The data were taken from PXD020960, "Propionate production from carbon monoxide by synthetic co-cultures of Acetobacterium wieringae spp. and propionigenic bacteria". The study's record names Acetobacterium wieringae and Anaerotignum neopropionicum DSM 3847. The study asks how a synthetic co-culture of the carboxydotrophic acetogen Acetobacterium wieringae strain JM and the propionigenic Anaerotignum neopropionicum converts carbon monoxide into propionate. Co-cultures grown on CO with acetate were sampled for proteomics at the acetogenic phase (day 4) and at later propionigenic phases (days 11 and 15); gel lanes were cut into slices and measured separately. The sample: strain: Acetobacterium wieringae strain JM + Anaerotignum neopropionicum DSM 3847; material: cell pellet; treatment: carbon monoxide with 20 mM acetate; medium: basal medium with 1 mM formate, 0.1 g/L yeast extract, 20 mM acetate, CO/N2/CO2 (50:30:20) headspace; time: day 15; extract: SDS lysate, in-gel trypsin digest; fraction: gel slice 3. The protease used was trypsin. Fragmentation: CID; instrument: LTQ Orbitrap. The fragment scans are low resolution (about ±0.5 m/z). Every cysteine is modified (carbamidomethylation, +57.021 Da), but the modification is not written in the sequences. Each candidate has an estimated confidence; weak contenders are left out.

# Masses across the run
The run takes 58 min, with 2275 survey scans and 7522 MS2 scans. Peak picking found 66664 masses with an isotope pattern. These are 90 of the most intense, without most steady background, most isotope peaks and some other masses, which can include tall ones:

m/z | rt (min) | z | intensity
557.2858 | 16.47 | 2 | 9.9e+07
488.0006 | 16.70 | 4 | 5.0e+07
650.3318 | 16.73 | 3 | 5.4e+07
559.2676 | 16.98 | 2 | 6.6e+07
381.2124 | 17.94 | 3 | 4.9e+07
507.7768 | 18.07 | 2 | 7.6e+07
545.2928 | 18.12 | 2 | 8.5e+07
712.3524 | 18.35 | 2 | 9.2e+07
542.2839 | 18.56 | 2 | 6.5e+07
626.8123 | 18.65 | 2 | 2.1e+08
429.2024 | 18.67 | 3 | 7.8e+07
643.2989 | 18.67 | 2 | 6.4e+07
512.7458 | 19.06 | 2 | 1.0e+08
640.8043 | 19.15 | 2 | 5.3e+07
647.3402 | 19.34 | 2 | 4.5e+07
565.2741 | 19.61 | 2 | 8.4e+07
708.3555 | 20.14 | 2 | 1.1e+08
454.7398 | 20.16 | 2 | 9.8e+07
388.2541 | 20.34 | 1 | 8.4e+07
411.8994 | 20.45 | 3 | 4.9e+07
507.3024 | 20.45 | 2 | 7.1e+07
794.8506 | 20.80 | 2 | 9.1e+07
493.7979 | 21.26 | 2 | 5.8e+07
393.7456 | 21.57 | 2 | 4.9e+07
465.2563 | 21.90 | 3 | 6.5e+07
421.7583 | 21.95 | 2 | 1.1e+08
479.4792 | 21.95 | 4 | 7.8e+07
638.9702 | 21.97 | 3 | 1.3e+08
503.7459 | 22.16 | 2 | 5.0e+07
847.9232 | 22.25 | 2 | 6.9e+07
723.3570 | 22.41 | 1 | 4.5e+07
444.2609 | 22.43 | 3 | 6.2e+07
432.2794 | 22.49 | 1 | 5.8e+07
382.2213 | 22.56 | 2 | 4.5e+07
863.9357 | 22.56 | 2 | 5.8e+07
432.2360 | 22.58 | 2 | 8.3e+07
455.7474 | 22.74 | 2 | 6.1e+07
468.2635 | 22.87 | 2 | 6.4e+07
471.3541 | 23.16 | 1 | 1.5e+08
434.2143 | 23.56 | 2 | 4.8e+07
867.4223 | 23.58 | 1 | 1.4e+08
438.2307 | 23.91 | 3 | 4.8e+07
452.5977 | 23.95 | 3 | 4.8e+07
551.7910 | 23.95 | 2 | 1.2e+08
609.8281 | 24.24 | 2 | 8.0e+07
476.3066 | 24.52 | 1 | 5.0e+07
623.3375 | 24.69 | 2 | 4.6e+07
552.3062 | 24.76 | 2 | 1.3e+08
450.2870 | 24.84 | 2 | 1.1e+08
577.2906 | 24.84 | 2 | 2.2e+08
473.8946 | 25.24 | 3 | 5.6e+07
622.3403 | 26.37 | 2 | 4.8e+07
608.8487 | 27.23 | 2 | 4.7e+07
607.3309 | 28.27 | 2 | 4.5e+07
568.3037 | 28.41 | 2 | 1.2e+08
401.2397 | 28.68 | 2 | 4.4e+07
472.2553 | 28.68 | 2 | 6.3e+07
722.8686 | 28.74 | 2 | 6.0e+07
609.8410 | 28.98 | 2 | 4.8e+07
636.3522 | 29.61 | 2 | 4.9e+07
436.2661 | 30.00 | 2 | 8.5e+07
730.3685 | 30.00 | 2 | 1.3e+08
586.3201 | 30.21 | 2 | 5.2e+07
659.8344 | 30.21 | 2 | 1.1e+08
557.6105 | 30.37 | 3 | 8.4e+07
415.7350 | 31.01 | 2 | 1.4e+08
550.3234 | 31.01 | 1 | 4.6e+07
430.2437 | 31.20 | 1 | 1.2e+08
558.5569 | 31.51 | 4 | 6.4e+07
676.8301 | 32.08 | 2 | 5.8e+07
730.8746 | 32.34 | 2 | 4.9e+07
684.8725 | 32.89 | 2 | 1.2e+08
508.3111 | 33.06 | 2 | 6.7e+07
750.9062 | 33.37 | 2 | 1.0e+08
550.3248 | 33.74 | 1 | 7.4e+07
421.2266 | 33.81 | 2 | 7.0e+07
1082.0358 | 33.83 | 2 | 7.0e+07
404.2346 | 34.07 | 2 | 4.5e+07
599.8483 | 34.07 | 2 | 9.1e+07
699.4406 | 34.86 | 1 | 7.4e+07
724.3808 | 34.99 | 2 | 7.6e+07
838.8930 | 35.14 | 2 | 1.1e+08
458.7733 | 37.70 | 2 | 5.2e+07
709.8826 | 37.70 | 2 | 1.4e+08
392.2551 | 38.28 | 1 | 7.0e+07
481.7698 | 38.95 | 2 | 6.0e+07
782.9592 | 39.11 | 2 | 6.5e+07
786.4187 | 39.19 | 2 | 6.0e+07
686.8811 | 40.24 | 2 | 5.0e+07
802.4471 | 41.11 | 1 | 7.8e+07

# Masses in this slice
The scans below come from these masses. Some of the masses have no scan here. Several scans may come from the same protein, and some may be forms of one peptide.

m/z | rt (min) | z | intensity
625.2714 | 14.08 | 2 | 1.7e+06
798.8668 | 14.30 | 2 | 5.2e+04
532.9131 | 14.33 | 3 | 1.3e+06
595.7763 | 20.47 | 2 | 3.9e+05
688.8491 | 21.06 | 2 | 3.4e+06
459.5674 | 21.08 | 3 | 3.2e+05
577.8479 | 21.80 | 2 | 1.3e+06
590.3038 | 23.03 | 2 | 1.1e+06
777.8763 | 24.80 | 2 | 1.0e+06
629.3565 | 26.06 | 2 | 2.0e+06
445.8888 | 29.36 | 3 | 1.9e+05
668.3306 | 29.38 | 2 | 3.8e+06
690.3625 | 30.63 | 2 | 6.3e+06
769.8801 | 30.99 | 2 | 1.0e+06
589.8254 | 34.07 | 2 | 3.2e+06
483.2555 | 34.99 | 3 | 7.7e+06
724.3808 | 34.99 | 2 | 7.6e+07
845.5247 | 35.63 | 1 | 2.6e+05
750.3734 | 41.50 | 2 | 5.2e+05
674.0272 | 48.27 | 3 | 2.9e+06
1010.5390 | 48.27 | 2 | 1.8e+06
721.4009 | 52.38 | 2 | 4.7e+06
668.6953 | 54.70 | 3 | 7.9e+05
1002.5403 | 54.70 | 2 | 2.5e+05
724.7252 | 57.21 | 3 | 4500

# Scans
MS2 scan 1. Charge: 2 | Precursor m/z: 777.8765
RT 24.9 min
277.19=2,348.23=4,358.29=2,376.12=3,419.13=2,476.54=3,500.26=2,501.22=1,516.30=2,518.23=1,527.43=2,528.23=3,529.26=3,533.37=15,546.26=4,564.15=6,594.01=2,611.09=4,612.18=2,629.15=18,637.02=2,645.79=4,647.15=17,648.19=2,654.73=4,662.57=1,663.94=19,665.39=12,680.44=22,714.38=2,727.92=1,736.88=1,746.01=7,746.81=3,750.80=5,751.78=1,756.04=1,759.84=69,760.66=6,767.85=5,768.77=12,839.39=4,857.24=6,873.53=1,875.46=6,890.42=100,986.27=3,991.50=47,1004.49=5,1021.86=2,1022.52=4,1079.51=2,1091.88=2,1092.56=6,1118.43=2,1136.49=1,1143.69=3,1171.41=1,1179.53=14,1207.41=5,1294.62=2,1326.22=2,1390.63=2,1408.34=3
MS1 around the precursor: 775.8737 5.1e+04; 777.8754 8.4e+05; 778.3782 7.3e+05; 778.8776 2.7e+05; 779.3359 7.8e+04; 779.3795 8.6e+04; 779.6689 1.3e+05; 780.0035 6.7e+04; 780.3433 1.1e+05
Ion assignments: b3 (376.12) | y4 (419.13) | y6 (533.37) | b5-H2O (546.26) | b5 (564.15) | b6-H2O (647.15) | b6-H2O isotope (648.19) | y13^2+ (663.94) | b6 (665.39) | y7 (680.44) | precursor-H2O^2+ (768.77) | b8 (875.46) | y9 (890.42) | y10 (991.50) | b9-H2O (1004.49) | b9 (1022.52) | b10 (1079.51) | y11 (1092.56) | b11 (1136.49) | y12 (1179.53) | b12 (1207.41) | b13 (1294.62) | b14-H2O (1390.63)
Match: VEM(+15.99)STTPIFGGASNK, 0.99

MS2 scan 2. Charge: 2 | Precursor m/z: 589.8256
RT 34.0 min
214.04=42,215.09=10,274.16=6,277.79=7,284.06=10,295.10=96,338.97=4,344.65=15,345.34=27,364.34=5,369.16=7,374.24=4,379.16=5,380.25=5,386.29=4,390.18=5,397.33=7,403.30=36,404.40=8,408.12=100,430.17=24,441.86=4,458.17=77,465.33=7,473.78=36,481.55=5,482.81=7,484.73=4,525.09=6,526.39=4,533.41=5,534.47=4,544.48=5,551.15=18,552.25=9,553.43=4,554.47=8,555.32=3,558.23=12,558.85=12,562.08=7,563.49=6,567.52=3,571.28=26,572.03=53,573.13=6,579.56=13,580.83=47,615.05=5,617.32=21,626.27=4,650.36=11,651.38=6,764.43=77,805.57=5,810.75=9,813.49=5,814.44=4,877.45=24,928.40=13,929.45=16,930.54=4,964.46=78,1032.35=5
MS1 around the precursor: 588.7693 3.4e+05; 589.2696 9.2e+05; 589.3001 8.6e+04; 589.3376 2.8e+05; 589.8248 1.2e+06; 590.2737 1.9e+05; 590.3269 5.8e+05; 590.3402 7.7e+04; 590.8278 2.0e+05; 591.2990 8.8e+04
Ion assignments: b2 (215.09) | a3 (274.16) | b3-H2O (284.06) | y3 (374.24) | b4-H2O (397.33) | y7-H2O^2+ (430.17) | y8^2+ (482.81) | y9^2+ (533.41) | precursor-H2O^2+ (580.83) | y5 (617.32) | y6 (764.43) | y7 (877.45) | y8 (964.46)
Match: LTSIFNENLK, 0.99

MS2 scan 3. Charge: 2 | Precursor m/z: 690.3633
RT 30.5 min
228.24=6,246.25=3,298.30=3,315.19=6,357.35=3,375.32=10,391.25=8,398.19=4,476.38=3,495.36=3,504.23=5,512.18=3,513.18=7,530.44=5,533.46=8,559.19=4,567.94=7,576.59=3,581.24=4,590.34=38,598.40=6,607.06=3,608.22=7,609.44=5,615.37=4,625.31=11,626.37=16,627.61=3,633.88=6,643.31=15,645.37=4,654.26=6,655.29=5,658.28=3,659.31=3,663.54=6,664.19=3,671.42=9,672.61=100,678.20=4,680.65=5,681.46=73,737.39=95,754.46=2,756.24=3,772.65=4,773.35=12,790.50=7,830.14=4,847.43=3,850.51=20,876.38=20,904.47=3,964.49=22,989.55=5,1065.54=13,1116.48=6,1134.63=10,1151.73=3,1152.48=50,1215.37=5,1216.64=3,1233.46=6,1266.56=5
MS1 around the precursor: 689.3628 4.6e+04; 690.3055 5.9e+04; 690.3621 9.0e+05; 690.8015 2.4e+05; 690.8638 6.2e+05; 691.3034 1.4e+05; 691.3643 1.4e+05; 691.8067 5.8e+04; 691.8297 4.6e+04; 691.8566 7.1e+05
Ion assignments: y2 (246.25) | b3-NH3 (298.30) | b3 (315.19) | y3 (375.32) | b4-H2O (398.19) | y4 (476.38) | b5-H2O (512.18) | b5-NH3 (513.18) | b5 (530.44) | y6 (590.34) | a6 (615.37) | b6-H2O (625.31) | b6-NH3 (626.37) | y12^2+ (633.88) | b6 (643.31) | precursor-H2O^2+ (681.46) | y7 (737.39) | b7-NH3 (773.35) | b7 (790.50) | b8 (847.43) | y8 (850.51) | a9 (876.38) | b9 (904.47) | y9 (964.49) | y10 (1065.54) | b11-H2O (1116.48) | b11 (1134.63) | y11 (1152.48) | b12-NH3 (1216.64) | y12 (1266.56)
Match: INSTNIFGGTEVK, 0.99

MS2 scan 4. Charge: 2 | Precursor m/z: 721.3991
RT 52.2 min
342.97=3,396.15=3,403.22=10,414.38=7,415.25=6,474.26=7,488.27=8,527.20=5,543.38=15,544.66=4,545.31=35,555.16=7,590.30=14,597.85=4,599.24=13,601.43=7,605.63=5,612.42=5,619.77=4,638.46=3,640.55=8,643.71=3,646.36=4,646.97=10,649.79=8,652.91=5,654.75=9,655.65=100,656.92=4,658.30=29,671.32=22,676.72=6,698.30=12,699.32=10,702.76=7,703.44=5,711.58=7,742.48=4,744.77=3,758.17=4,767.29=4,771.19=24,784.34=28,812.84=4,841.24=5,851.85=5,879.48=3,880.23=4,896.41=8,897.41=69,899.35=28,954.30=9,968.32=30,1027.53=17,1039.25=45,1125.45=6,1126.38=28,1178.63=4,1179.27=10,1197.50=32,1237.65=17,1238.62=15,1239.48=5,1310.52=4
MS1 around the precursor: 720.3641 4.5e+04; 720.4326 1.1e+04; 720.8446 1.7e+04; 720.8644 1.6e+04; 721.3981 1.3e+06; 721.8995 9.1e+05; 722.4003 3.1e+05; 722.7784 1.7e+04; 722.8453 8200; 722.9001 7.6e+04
Ion assignments: y4 (403.22) | y5 (474.26) | y6-H2O (527.20) | b6 (543.38) | y6 (545.31) | y7 (658.30) | b7 (671.32) | b8-NH3 (767.29) | y8 (771.19) | b8 (784.34) | b9-H2O (879.48) | b9-NH3 (880.23) | b9 (897.41) | y9 (899.35) | b10 (968.32) | y11 (1027.53) | b11 (1039.25) | b12 or y12 (1126.38) | b13 (1197.50) | y13-H2O (1237.65) | y13-H2O isotope (1238.62) | b14 (1310.52)
Match: ADEVGAQIIAASALL, 0.99

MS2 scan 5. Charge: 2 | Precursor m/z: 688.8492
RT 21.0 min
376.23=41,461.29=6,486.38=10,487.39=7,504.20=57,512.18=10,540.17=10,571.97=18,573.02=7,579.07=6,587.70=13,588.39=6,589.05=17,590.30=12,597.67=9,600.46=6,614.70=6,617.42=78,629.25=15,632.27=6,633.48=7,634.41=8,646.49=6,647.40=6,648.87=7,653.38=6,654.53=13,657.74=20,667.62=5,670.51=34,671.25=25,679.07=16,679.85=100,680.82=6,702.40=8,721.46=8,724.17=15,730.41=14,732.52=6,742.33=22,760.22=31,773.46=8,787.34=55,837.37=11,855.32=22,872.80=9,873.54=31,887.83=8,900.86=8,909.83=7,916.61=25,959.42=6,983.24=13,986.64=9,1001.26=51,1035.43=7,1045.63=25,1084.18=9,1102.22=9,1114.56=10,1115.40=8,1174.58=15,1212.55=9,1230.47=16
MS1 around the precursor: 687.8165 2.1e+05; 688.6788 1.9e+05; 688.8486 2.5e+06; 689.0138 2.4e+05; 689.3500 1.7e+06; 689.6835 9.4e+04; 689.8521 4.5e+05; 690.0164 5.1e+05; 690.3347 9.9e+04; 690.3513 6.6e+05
Ion assignments: y3 (376.23) | b4 (461.29) | y4 (504.20) | y10^2+ (587.70) | y5-NH3 (600.46) | y5 (617.42) | b6-H2O (629.25) | precursor-H2O^2+ (679.85) | y6 (730.41) | b7-H2O (742.33) | b7 (760.22) | y7 (787.34) | b8-H2O (855.32) | b8 (873.54) | y8 (916.61) | b9 (1001.26) | y9 (1045.63) | y10 (1174.58) | b11-H2O (1212.55) | b11 (1230.47)
Match: TTEEEGILQTQK, 0.99

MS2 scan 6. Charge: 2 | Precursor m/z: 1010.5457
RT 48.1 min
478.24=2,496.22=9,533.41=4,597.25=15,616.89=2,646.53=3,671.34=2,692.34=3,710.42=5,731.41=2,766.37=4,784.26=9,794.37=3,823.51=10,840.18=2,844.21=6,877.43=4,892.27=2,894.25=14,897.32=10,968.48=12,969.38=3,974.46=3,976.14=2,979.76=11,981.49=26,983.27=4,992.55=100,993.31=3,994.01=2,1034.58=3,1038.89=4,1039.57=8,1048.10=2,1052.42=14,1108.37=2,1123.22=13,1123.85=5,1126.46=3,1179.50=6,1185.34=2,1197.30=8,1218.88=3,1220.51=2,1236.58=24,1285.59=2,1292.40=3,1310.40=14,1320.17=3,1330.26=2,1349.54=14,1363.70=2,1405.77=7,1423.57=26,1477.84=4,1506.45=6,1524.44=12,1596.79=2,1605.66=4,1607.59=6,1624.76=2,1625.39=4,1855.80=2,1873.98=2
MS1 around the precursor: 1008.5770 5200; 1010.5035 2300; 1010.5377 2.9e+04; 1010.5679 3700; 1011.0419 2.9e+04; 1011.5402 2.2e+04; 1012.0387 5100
Against scan 4, the neutral mass is about 578.29 Da heavier. The peaks in common include scan 4's b7, b8, b9, b10, b11, b13 and b14. Shifted by that mass: that scan's y4 to 981.49 (y9 here), y5 to 1052.42 (y10 here), y6 to 1123.22 (y11 here), y7 to 1236.58 (y12 here), y8 to 1349.54 (y13 here).
Ion assignments: y4-H2O (478.24) | y4 (496.22) | y5 (597.25) | b7 (671.34) | y6-H2O (692.34) | y6 (710.42) | b8 (784.26) | y7 (823.51) | y8-NH3 (877.43) | y8 (894.25) | b9 (897.32) | b10 (968.48) | b10 isotope (969.38) | y9 (981.49) | b11 (1039.57) | y10 (1052.42) | b12-H2O (1108.37) | y11 (1123.22) | b12 (1126.46) | b13-H2O (1179.50) | b13 (1197.30) | y12 (1236.58) | b14 (1310.40) | y13 (1349.54) | b15-H2O (1405.77) | b15 (1423.57) | y14 (1477.84) | b16 (1524.44) | y16 (1605.66) | b17-H2O (1607.59) | b19-H2O (1855.80) | b19 (1873.98)
Match: ADEVGAQIIAASALLTTTM(+15.99)K, 0.90

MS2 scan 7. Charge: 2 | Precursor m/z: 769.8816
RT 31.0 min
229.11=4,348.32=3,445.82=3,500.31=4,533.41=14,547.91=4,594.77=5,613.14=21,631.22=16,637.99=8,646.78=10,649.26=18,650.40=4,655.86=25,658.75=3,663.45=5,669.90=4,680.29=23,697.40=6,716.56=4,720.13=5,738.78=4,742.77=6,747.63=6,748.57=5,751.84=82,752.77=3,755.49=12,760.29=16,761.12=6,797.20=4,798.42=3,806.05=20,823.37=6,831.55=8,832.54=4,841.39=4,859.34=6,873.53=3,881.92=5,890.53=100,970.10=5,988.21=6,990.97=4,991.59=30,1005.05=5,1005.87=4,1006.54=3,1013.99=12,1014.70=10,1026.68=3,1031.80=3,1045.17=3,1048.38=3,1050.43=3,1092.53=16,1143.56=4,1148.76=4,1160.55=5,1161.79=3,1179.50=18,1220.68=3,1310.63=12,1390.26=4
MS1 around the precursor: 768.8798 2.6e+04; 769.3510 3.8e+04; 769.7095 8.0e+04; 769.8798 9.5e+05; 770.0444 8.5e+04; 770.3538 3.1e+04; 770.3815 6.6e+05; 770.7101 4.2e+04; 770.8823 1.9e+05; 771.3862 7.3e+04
Compared with scan 1, this peptide measures about 15.99 Da lighter. Recurring here: scan 1's y6, y7, y9, y10, y11 and y12. Moved by the same mass, divided by the ion's charge: scan 1's b6 to 649.26, b8 to 859.34, b9 to 1006.54, y13^2+ to 655.86.
Ion assignments: b2 (229.11) | y3 (348.32) | y9^2+ (445.82) | y6 (533.41) | b6-H2O (631.22) | y13-H2O^2+ (646.78) | b6 (649.26) | b6 isotope (650.40) | y13^2+ (655.86) | y7 (680.29) | b8-H2O (841.39) | b8 (859.34) | y9-NH3 (873.53) | y9 (890.53) | y10 (991.59) | b9 (1006.54) | y11 (1092.53) | y12 (1179.50) | y13 (1310.63)
Match: VEMSTTPIFGGASNK, 0.99

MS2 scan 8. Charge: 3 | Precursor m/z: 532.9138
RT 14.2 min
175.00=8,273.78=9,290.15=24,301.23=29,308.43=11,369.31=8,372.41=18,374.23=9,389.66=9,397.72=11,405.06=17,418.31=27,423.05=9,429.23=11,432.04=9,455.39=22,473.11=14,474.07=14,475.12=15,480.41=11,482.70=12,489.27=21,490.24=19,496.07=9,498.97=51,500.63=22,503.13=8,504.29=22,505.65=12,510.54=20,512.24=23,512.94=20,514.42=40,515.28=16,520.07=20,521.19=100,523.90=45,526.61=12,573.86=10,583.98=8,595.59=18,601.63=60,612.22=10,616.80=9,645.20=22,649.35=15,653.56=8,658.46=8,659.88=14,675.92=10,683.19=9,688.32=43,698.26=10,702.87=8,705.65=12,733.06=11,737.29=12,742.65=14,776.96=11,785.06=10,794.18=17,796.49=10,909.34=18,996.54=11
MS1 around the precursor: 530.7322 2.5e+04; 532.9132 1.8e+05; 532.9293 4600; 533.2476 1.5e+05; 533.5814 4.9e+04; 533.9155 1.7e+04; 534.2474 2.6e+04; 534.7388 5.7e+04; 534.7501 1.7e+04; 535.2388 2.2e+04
Ion assignments: y1 (175.00) | y2 (290.15) | b8^2+ (397.72) | y3 (405.06) | b4 (423.05) | b9^2+ (455.39) | b10^2+ (498.97) | y4 (504.29) | y5 (601.63) | y6 (688.32) | b14-H2O^2+ (702.87) | y14^2+ (742.65) | b9 (909.34) | b10 (996.54)
Match: IDGHTAQADSPVDDR, 0.99

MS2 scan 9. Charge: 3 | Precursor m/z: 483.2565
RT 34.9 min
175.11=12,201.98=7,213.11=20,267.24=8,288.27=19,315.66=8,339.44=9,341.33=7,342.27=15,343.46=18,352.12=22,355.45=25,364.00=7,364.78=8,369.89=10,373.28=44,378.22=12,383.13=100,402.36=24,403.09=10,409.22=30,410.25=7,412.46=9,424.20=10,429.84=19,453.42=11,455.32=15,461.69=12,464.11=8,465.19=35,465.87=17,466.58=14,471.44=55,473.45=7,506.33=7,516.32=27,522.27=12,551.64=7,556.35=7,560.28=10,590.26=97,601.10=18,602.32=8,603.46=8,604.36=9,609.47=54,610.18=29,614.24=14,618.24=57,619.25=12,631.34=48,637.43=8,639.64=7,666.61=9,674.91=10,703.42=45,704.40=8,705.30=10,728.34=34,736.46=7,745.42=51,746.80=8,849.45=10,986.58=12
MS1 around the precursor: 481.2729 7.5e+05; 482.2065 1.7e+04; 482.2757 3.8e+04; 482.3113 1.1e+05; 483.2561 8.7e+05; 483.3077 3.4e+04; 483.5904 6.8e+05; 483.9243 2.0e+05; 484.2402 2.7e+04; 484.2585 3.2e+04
Ion assignments: y1 (175.11) | b2 (213.11) | y2 (288.27) | b6-H2O^2+ (343.46) | y6^2+ (373.28) | y3 (402.36) | b4-H2O or b7^2+ (409.22) | y7^2+ (429.84) | y4 (516.32) | b5 (590.26) | y10-H2O^2+ (609.47) | y10^2+ (618.24) | y5 (631.34) | b11^2+ (637.43) | y11^2+ (674.91) | b6 (703.42) | b6 isotope (704.40) | y6 (745.42)
Match: VLVDYLNDNNLR, 0.99

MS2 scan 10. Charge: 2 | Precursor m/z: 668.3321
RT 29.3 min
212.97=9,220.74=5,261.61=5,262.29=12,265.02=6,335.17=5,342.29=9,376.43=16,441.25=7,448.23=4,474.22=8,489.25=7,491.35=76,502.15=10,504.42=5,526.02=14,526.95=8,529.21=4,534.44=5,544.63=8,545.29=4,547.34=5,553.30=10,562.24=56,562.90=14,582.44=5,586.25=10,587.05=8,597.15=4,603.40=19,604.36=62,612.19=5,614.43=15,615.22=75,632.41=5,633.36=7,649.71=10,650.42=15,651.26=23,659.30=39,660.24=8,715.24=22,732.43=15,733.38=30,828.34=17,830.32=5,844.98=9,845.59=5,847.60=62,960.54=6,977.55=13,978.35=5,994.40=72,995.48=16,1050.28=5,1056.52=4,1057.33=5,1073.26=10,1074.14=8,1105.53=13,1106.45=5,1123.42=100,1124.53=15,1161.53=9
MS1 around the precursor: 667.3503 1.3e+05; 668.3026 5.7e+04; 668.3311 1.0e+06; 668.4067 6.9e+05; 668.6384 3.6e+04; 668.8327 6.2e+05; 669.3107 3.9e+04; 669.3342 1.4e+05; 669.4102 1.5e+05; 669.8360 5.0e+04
Ion assignments: y2 (262.29) | b3 (342.29) | y3 (376.43) | y4-NH3 (474.22) | b4 (489.25) | y4 (491.35) | y9^2+ (562.24) | b5-NH3 or y5-H2O (586.25) | b5 (603.40) | y5 (604.36) | precursor-H2O^2+ (659.30) | b6 (732.43) | y6 (733.38) | b7-NH3 (828.34) | y7-NH3 (830.32) | b7 (845.59) | y7 (847.60) | b8 (960.54) | y8-NH3 (977.55) | y8 (994.40) | y8 isotope (995.48) | b9-H2O (1056.52) | y9-H2O (1105.53) | y9-H2O isotope (1106.45) | y9 (1123.42) | y9 isotope (1124.53) | b10 (1161.53)
Match: LVEFNEIDNSR, 0.99

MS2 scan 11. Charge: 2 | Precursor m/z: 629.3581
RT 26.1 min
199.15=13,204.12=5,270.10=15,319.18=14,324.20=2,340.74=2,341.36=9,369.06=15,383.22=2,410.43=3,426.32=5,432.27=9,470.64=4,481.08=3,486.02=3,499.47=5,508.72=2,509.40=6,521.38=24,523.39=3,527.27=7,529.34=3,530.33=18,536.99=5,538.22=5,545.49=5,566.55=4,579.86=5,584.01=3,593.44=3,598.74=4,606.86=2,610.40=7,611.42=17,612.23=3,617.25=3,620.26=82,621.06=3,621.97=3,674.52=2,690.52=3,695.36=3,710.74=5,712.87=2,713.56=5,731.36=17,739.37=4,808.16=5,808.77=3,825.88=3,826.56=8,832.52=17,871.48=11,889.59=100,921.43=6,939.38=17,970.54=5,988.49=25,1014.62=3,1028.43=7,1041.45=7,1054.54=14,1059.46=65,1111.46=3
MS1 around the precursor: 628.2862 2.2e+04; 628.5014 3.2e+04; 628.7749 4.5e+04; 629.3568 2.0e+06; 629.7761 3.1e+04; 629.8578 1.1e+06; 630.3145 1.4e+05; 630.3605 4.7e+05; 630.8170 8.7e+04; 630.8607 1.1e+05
Ion assignments: b2 (199.15) | y2 (204.12) | b3 (270.10) | y3 (319.18) | a4 (341.36) | b4 (369.06) | b5 (426.32) | y4 (432.27) | b6-H2O (509.40) | y11-H2O^2+ (521.38) | y11^2+ (530.33) | y5 (545.49) | precursor-H2O^2+ (620.26) | b8-H2O (695.36) | y7 (731.36) | b9 (826.56) | y8 (832.52) | y9-H2O (871.48) | y9 (889.59) | b10-H2O (921.43) | b10 (939.38) | y10-H2O (970.54) | y10 (988.49) | y11-H2O (1041.45) | b11 (1054.54) | y11 (1059.46) | b12 (1111.46)
Match: VVAVGTGEIIDGK, 0.99

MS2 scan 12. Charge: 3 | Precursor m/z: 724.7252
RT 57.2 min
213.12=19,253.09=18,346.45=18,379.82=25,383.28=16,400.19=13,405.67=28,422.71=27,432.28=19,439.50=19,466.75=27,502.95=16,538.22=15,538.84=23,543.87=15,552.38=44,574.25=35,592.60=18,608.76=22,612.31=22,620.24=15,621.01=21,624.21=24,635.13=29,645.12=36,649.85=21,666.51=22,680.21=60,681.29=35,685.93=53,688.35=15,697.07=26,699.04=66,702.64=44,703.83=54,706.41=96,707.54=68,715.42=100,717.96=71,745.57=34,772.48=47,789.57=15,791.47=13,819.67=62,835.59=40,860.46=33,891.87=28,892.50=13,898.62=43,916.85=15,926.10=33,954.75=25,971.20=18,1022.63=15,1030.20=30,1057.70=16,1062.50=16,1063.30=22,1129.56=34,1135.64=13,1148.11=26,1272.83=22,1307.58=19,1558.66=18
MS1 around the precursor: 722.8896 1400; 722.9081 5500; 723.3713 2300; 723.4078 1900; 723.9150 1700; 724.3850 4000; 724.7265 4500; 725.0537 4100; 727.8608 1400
Ion assignments: no assignments
Match: unknown

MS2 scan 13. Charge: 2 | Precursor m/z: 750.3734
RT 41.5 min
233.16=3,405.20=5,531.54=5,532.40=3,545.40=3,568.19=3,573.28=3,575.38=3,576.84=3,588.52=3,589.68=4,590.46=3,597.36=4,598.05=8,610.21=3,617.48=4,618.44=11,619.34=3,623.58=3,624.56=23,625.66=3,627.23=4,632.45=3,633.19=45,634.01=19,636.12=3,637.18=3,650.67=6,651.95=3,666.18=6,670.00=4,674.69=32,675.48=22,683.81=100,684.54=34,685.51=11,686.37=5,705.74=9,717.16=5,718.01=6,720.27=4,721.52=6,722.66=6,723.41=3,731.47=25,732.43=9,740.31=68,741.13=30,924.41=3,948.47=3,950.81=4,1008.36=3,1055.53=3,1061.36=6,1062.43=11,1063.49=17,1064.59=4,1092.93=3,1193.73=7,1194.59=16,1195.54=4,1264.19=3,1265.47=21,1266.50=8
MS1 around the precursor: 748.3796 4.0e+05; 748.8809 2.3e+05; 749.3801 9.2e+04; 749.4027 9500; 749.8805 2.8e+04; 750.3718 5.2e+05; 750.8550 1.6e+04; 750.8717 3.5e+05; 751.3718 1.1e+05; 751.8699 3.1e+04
Ion assignments: a6 (617.48) | b6-H2O (627.23) | y7 (740.31) | y7 isotope (741.13) | b11 (1194.59) | b11 isotope (1195.54) | b12 (1265.47) | b12 isotope (1266.50)
Match: IIM(+15.99)ITGDYGLTAES, 0.45

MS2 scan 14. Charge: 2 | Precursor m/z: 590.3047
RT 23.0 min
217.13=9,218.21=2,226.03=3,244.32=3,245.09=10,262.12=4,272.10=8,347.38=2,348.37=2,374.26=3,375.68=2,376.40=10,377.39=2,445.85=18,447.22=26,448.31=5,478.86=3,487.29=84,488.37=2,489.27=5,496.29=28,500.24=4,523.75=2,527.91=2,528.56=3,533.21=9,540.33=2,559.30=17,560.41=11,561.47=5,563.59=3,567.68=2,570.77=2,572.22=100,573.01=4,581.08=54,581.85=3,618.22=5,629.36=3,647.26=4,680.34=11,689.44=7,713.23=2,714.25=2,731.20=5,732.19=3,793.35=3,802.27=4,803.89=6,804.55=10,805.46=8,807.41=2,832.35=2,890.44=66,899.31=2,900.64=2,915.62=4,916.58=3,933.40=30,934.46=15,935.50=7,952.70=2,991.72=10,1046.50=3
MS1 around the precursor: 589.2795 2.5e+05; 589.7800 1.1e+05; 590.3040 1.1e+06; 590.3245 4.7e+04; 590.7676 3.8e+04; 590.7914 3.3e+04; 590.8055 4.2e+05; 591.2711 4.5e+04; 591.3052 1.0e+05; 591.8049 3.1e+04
Compared with scan 7, this peptide measures about 359.15 Da lighter. Recurring here: scan 7's y6, y7, y9, y9^2+ and y10. Shifted by that mass: scan 7's b8 to 500.24 (b5 here), b9 to 647.26 (b6 here).
Ion assignments: a3 (262.12) | b3-H2O (272.10) | y9^2+ (445.85) | y10-H2O^2+ (487.29) | y10^2+ (496.29) | b5 (500.24) | y6 (533.21) | precursor-H2O^2+ (581.08) | b6-H2O (629.36) | b6 (647.26) | y7 (680.34) | y8 (793.35) | b9 (832.35) | y9 (890.44) | y10 (991.72)
Match: STTPIFGGASNK, 0.99

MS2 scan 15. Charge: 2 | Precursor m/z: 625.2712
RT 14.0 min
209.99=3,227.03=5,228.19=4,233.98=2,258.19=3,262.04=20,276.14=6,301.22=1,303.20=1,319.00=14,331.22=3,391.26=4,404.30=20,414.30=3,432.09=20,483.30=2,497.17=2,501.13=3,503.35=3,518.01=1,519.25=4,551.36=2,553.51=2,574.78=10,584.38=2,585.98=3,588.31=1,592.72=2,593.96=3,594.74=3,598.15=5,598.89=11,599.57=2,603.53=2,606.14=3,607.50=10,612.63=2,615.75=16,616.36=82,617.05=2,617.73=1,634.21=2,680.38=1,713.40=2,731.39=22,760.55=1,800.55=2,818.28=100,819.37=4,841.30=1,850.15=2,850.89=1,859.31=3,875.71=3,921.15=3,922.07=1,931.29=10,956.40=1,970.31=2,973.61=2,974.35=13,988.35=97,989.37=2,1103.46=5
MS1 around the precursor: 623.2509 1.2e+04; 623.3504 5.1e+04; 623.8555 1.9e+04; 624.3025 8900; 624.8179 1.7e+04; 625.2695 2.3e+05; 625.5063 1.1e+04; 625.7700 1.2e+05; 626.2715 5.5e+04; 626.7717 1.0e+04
Ion assignments: y2-H2O (258.19) | b2 (262.04) | y2 (276.14) | b3 (319.00) | y3 (391.26) | a4 (404.30) | b4-H2O (414.30) | b4 (432.09) | y10^2+ (574.78) | y5-H2O (598.15) | a6 (606.14) | y6 or b7 (731.39) | y7 (818.28) | y7 isotope (819.37) | b8 (859.31) | y8 (931.29) | b9 (974.35) | y9 (988.35) | y9 isotope (989.37) | b10 (1103.46)
Match: TCGISDPQDEK, 0.99

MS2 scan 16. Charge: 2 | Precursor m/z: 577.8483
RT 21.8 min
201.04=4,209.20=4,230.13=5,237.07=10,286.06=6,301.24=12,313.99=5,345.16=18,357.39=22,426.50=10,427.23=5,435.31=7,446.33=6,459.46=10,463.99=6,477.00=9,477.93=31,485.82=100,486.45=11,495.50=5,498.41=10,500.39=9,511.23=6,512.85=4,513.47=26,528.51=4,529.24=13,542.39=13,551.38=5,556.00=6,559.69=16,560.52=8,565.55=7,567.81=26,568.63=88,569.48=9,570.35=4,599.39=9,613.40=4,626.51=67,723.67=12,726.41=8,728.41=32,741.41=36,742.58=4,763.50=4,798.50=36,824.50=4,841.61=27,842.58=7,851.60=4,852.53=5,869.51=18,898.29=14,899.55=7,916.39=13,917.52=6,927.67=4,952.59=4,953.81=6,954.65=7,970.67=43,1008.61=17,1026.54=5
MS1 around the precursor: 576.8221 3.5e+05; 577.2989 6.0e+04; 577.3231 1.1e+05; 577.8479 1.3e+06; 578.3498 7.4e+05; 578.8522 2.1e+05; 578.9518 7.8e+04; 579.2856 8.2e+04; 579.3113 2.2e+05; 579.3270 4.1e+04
Ion assignments: no assignments
Match: unknown

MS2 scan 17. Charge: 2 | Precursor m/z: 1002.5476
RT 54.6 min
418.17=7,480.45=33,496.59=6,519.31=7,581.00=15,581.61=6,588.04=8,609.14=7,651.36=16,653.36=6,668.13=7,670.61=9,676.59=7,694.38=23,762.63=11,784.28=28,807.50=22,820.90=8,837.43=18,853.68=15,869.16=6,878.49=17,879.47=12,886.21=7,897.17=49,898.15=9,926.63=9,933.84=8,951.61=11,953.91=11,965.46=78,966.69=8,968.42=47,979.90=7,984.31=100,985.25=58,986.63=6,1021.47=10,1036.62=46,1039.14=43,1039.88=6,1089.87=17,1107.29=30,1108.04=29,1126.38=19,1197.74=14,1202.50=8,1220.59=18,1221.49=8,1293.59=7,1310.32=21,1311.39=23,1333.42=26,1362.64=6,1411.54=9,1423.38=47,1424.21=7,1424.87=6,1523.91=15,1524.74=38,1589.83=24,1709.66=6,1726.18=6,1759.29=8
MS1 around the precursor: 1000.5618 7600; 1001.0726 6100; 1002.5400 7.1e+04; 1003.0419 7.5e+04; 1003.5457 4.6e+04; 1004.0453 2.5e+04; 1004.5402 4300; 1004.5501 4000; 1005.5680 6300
Relative to scan 6, the neutral mass is about 16.00 Da lighter. The peaks in common include that scan's b8, b9, b10, b12, b13 and b16. Moved by the same mass: that scan's y4 to 480.45, y5 to 581.00, y6 to 694.38, y7 to 807.50, y8 to 878.49.
Ion assignments: y4 (480.45) | y5 (581.00) | b7-H2O (653.36) | y6 (694.38) | b8 (784.28) | y7 (807.50) | y8 (878.49) | b9 (897.17) | b9 isotope (898.15) | y9 (965.46) | b10 (968.42) | b11-H2O (1021.47) | y10 (1036.62) | y11 (1107.29) | b12 (1126.38) | b13 (1197.74) | y12-H2O (1202.50) | y12 (1220.59) | y12 isotope (1221.49) | b14-NH3 (1293.59) | b16 (1524.74) | y16 (1589.83) | b18-NH3 (1709.66)
Match: ADEVGAQIIAASALLTTTMK, 0.99

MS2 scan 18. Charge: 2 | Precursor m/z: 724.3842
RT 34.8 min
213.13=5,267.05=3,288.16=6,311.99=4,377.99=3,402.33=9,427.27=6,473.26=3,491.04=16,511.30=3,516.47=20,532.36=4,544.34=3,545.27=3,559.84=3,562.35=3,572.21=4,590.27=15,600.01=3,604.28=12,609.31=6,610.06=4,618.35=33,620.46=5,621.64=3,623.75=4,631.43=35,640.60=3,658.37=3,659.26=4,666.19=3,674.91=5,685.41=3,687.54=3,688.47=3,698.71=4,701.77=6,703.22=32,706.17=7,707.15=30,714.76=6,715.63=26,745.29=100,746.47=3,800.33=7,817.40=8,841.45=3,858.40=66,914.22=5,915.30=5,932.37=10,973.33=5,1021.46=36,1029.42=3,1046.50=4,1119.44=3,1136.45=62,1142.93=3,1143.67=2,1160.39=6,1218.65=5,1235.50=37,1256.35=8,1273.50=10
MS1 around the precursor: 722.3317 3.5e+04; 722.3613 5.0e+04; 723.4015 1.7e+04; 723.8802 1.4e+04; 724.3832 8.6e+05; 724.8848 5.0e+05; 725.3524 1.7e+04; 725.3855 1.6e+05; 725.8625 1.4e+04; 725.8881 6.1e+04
The same neutral mass as scan 9, in a different charge state and at about the same time. The peaks in common include scan 9's b6, y2, y3, y4, y5, y6, y10^2+ and y11^2+.
Ion assignments: b2 (213.13) | y2 (288.16) | b3 (311.99) | y3 (402.33) | b4 (427.27) | y8^2+ (511.30) | y4 (516.47) | a5 (562.35) | b5-H2O (572.21) | b5 (590.27) | y10^2+ (618.35) | y5 (631.43) | y11^2+ (674.91) | b6-H2O (685.41) | b6 (703.22) | precursor-H2O^2+ (715.63) | y6 (745.29) | y6 isotope (746.47) | b7-NH3 (800.33) | b7 (817.40) | y7-NH3 (841.45) | y7 (858.40) | b8 (932.37) | y8 (1021.46) | b9-NH3 (1029.42) | b9 (1046.50) | y9-NH3 (1119.44) | y9 (1136.45) | b10 (1160.39) | y10 (1235.50) | b11 (1273.50)
Match: VLVDYLNDNNLR, 0.99

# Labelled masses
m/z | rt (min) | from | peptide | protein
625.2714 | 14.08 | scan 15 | TCGISDPQDEK | Flavodoxin (A0A136WIZ0)
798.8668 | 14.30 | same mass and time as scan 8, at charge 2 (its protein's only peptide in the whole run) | IDGHTAQADSPVDDR | Flagellar motor protein MotB (A0ABY6HH54) (rests on one peptide)
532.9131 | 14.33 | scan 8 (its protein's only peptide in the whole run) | IDGHTAQADSPVDDR | Flagellar motor protein MotB (A0ABY6HH54) (rests on one peptide)
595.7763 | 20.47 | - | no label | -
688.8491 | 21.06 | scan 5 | TTEEEGILQTQK | Flavodoxin (A0A136WIZ0)
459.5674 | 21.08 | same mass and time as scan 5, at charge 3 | TTEEEGILQTQK | Flavodoxin (A0A136WIZ0)
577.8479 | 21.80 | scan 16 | no label | -
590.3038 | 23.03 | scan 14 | STTPIFGGASNK | Cell wall-active antibiotics response protein (A0ABY6H9Y8)
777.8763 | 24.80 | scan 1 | VEM(+15.99)STTPIFGGASNK | Cell wall-active antibiotics response protein (A0ABY6H9Y8)
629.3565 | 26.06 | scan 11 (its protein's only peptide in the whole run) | VVAVGTGEIIDGK | groS (rests on one peptide)
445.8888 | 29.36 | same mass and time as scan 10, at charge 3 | LVEFNEIDNSR | Universal stress protein (A0A5D0WSD0)
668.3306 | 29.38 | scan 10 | LVEFNEIDNSR | Universal stress protein (A0A5D0WSD0)
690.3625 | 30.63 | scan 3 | INSTNIFGGTEVK | Cell wall-active antibiotics response protein (A0ABY6H9Y8)
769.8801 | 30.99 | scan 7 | VEMSTTPIFGGASNK | Cell wall-active antibiotics response protein (A0ABY6H9Y8)
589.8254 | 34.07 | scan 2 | LTSIFNENLK | Universal stress protein (A0A5D0WSD0)
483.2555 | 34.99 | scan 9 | VLVDYLNDNNLR | Dimethylamine corrinoid protein 3 (A0A5D0WJM9)
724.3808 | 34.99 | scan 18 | VLVDYLNDNNLR | Dimethylamine corrinoid protein 3 (A0A5D0WJM9)
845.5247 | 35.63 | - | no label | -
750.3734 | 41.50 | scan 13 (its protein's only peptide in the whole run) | IIM(+15.99)ITGDYGLTAES (only a guess) | Cation-transporting P-type ATPase (A0A5D0WJ25), if the peptide is right (rests on one peptide)
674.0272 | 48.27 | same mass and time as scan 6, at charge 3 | ADEVGAQIIAASALLTTTM(+15.99)K | Dimethylamine corrinoid protein 3 (A0A5D0WJM9)
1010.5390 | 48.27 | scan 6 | ADEVGAQIIAASALLTTTM(+15.99)K | Dimethylamine corrinoid protein 3 (A0A5D0WJM9)
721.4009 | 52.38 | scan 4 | ADEVGAQIIAASALL | Dimethylamine corrinoid protein 3 (A0A5D0WJM9)
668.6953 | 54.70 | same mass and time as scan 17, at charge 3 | ADEVGAQIIAASALLTTTMK | Dimethylamine corrinoid protein 3 (A0A5D0WJM9)
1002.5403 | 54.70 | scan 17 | ADEVGAQIIAASALLTTTMK | Dimethylamine corrinoid protein 3 (A0A5D0WJM9)
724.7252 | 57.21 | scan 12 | no label | -

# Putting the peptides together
- Scans 1, 3, 7 and 14: 3 peptides of Cell wall-active antibiotics response protein (LNN31_10950, A0ABY6H9Y8, Acetobacterium wieringae). These scans cover residues 185-199 and 213-225 of its 225 residues.
- Scans 2 and 10: 2 peptides of Universal stress protein (FXB42_05720, A0A5D0WSD0, Acetobacterium wieringae). These scans cover residues 52-61 and 198-208 of its 288 residues.
- Scans 4, 6, 9, 17 and 18: 3 peptides of Dimethylamine corrinoid protein 3 (FXB42_14340, A0A5D0WJM9, Acetobacterium wieringae). These scans cover residues 140-159 and 163-174 of its 215 residues.
- Scans 5 and 15: 2 peptides of Flavodoxin (CLNEO_02950, A0A136WIZ0, Anaerotignum neopropionicum). These scans cover residues 78-88 and 145-156 of its 176 residues.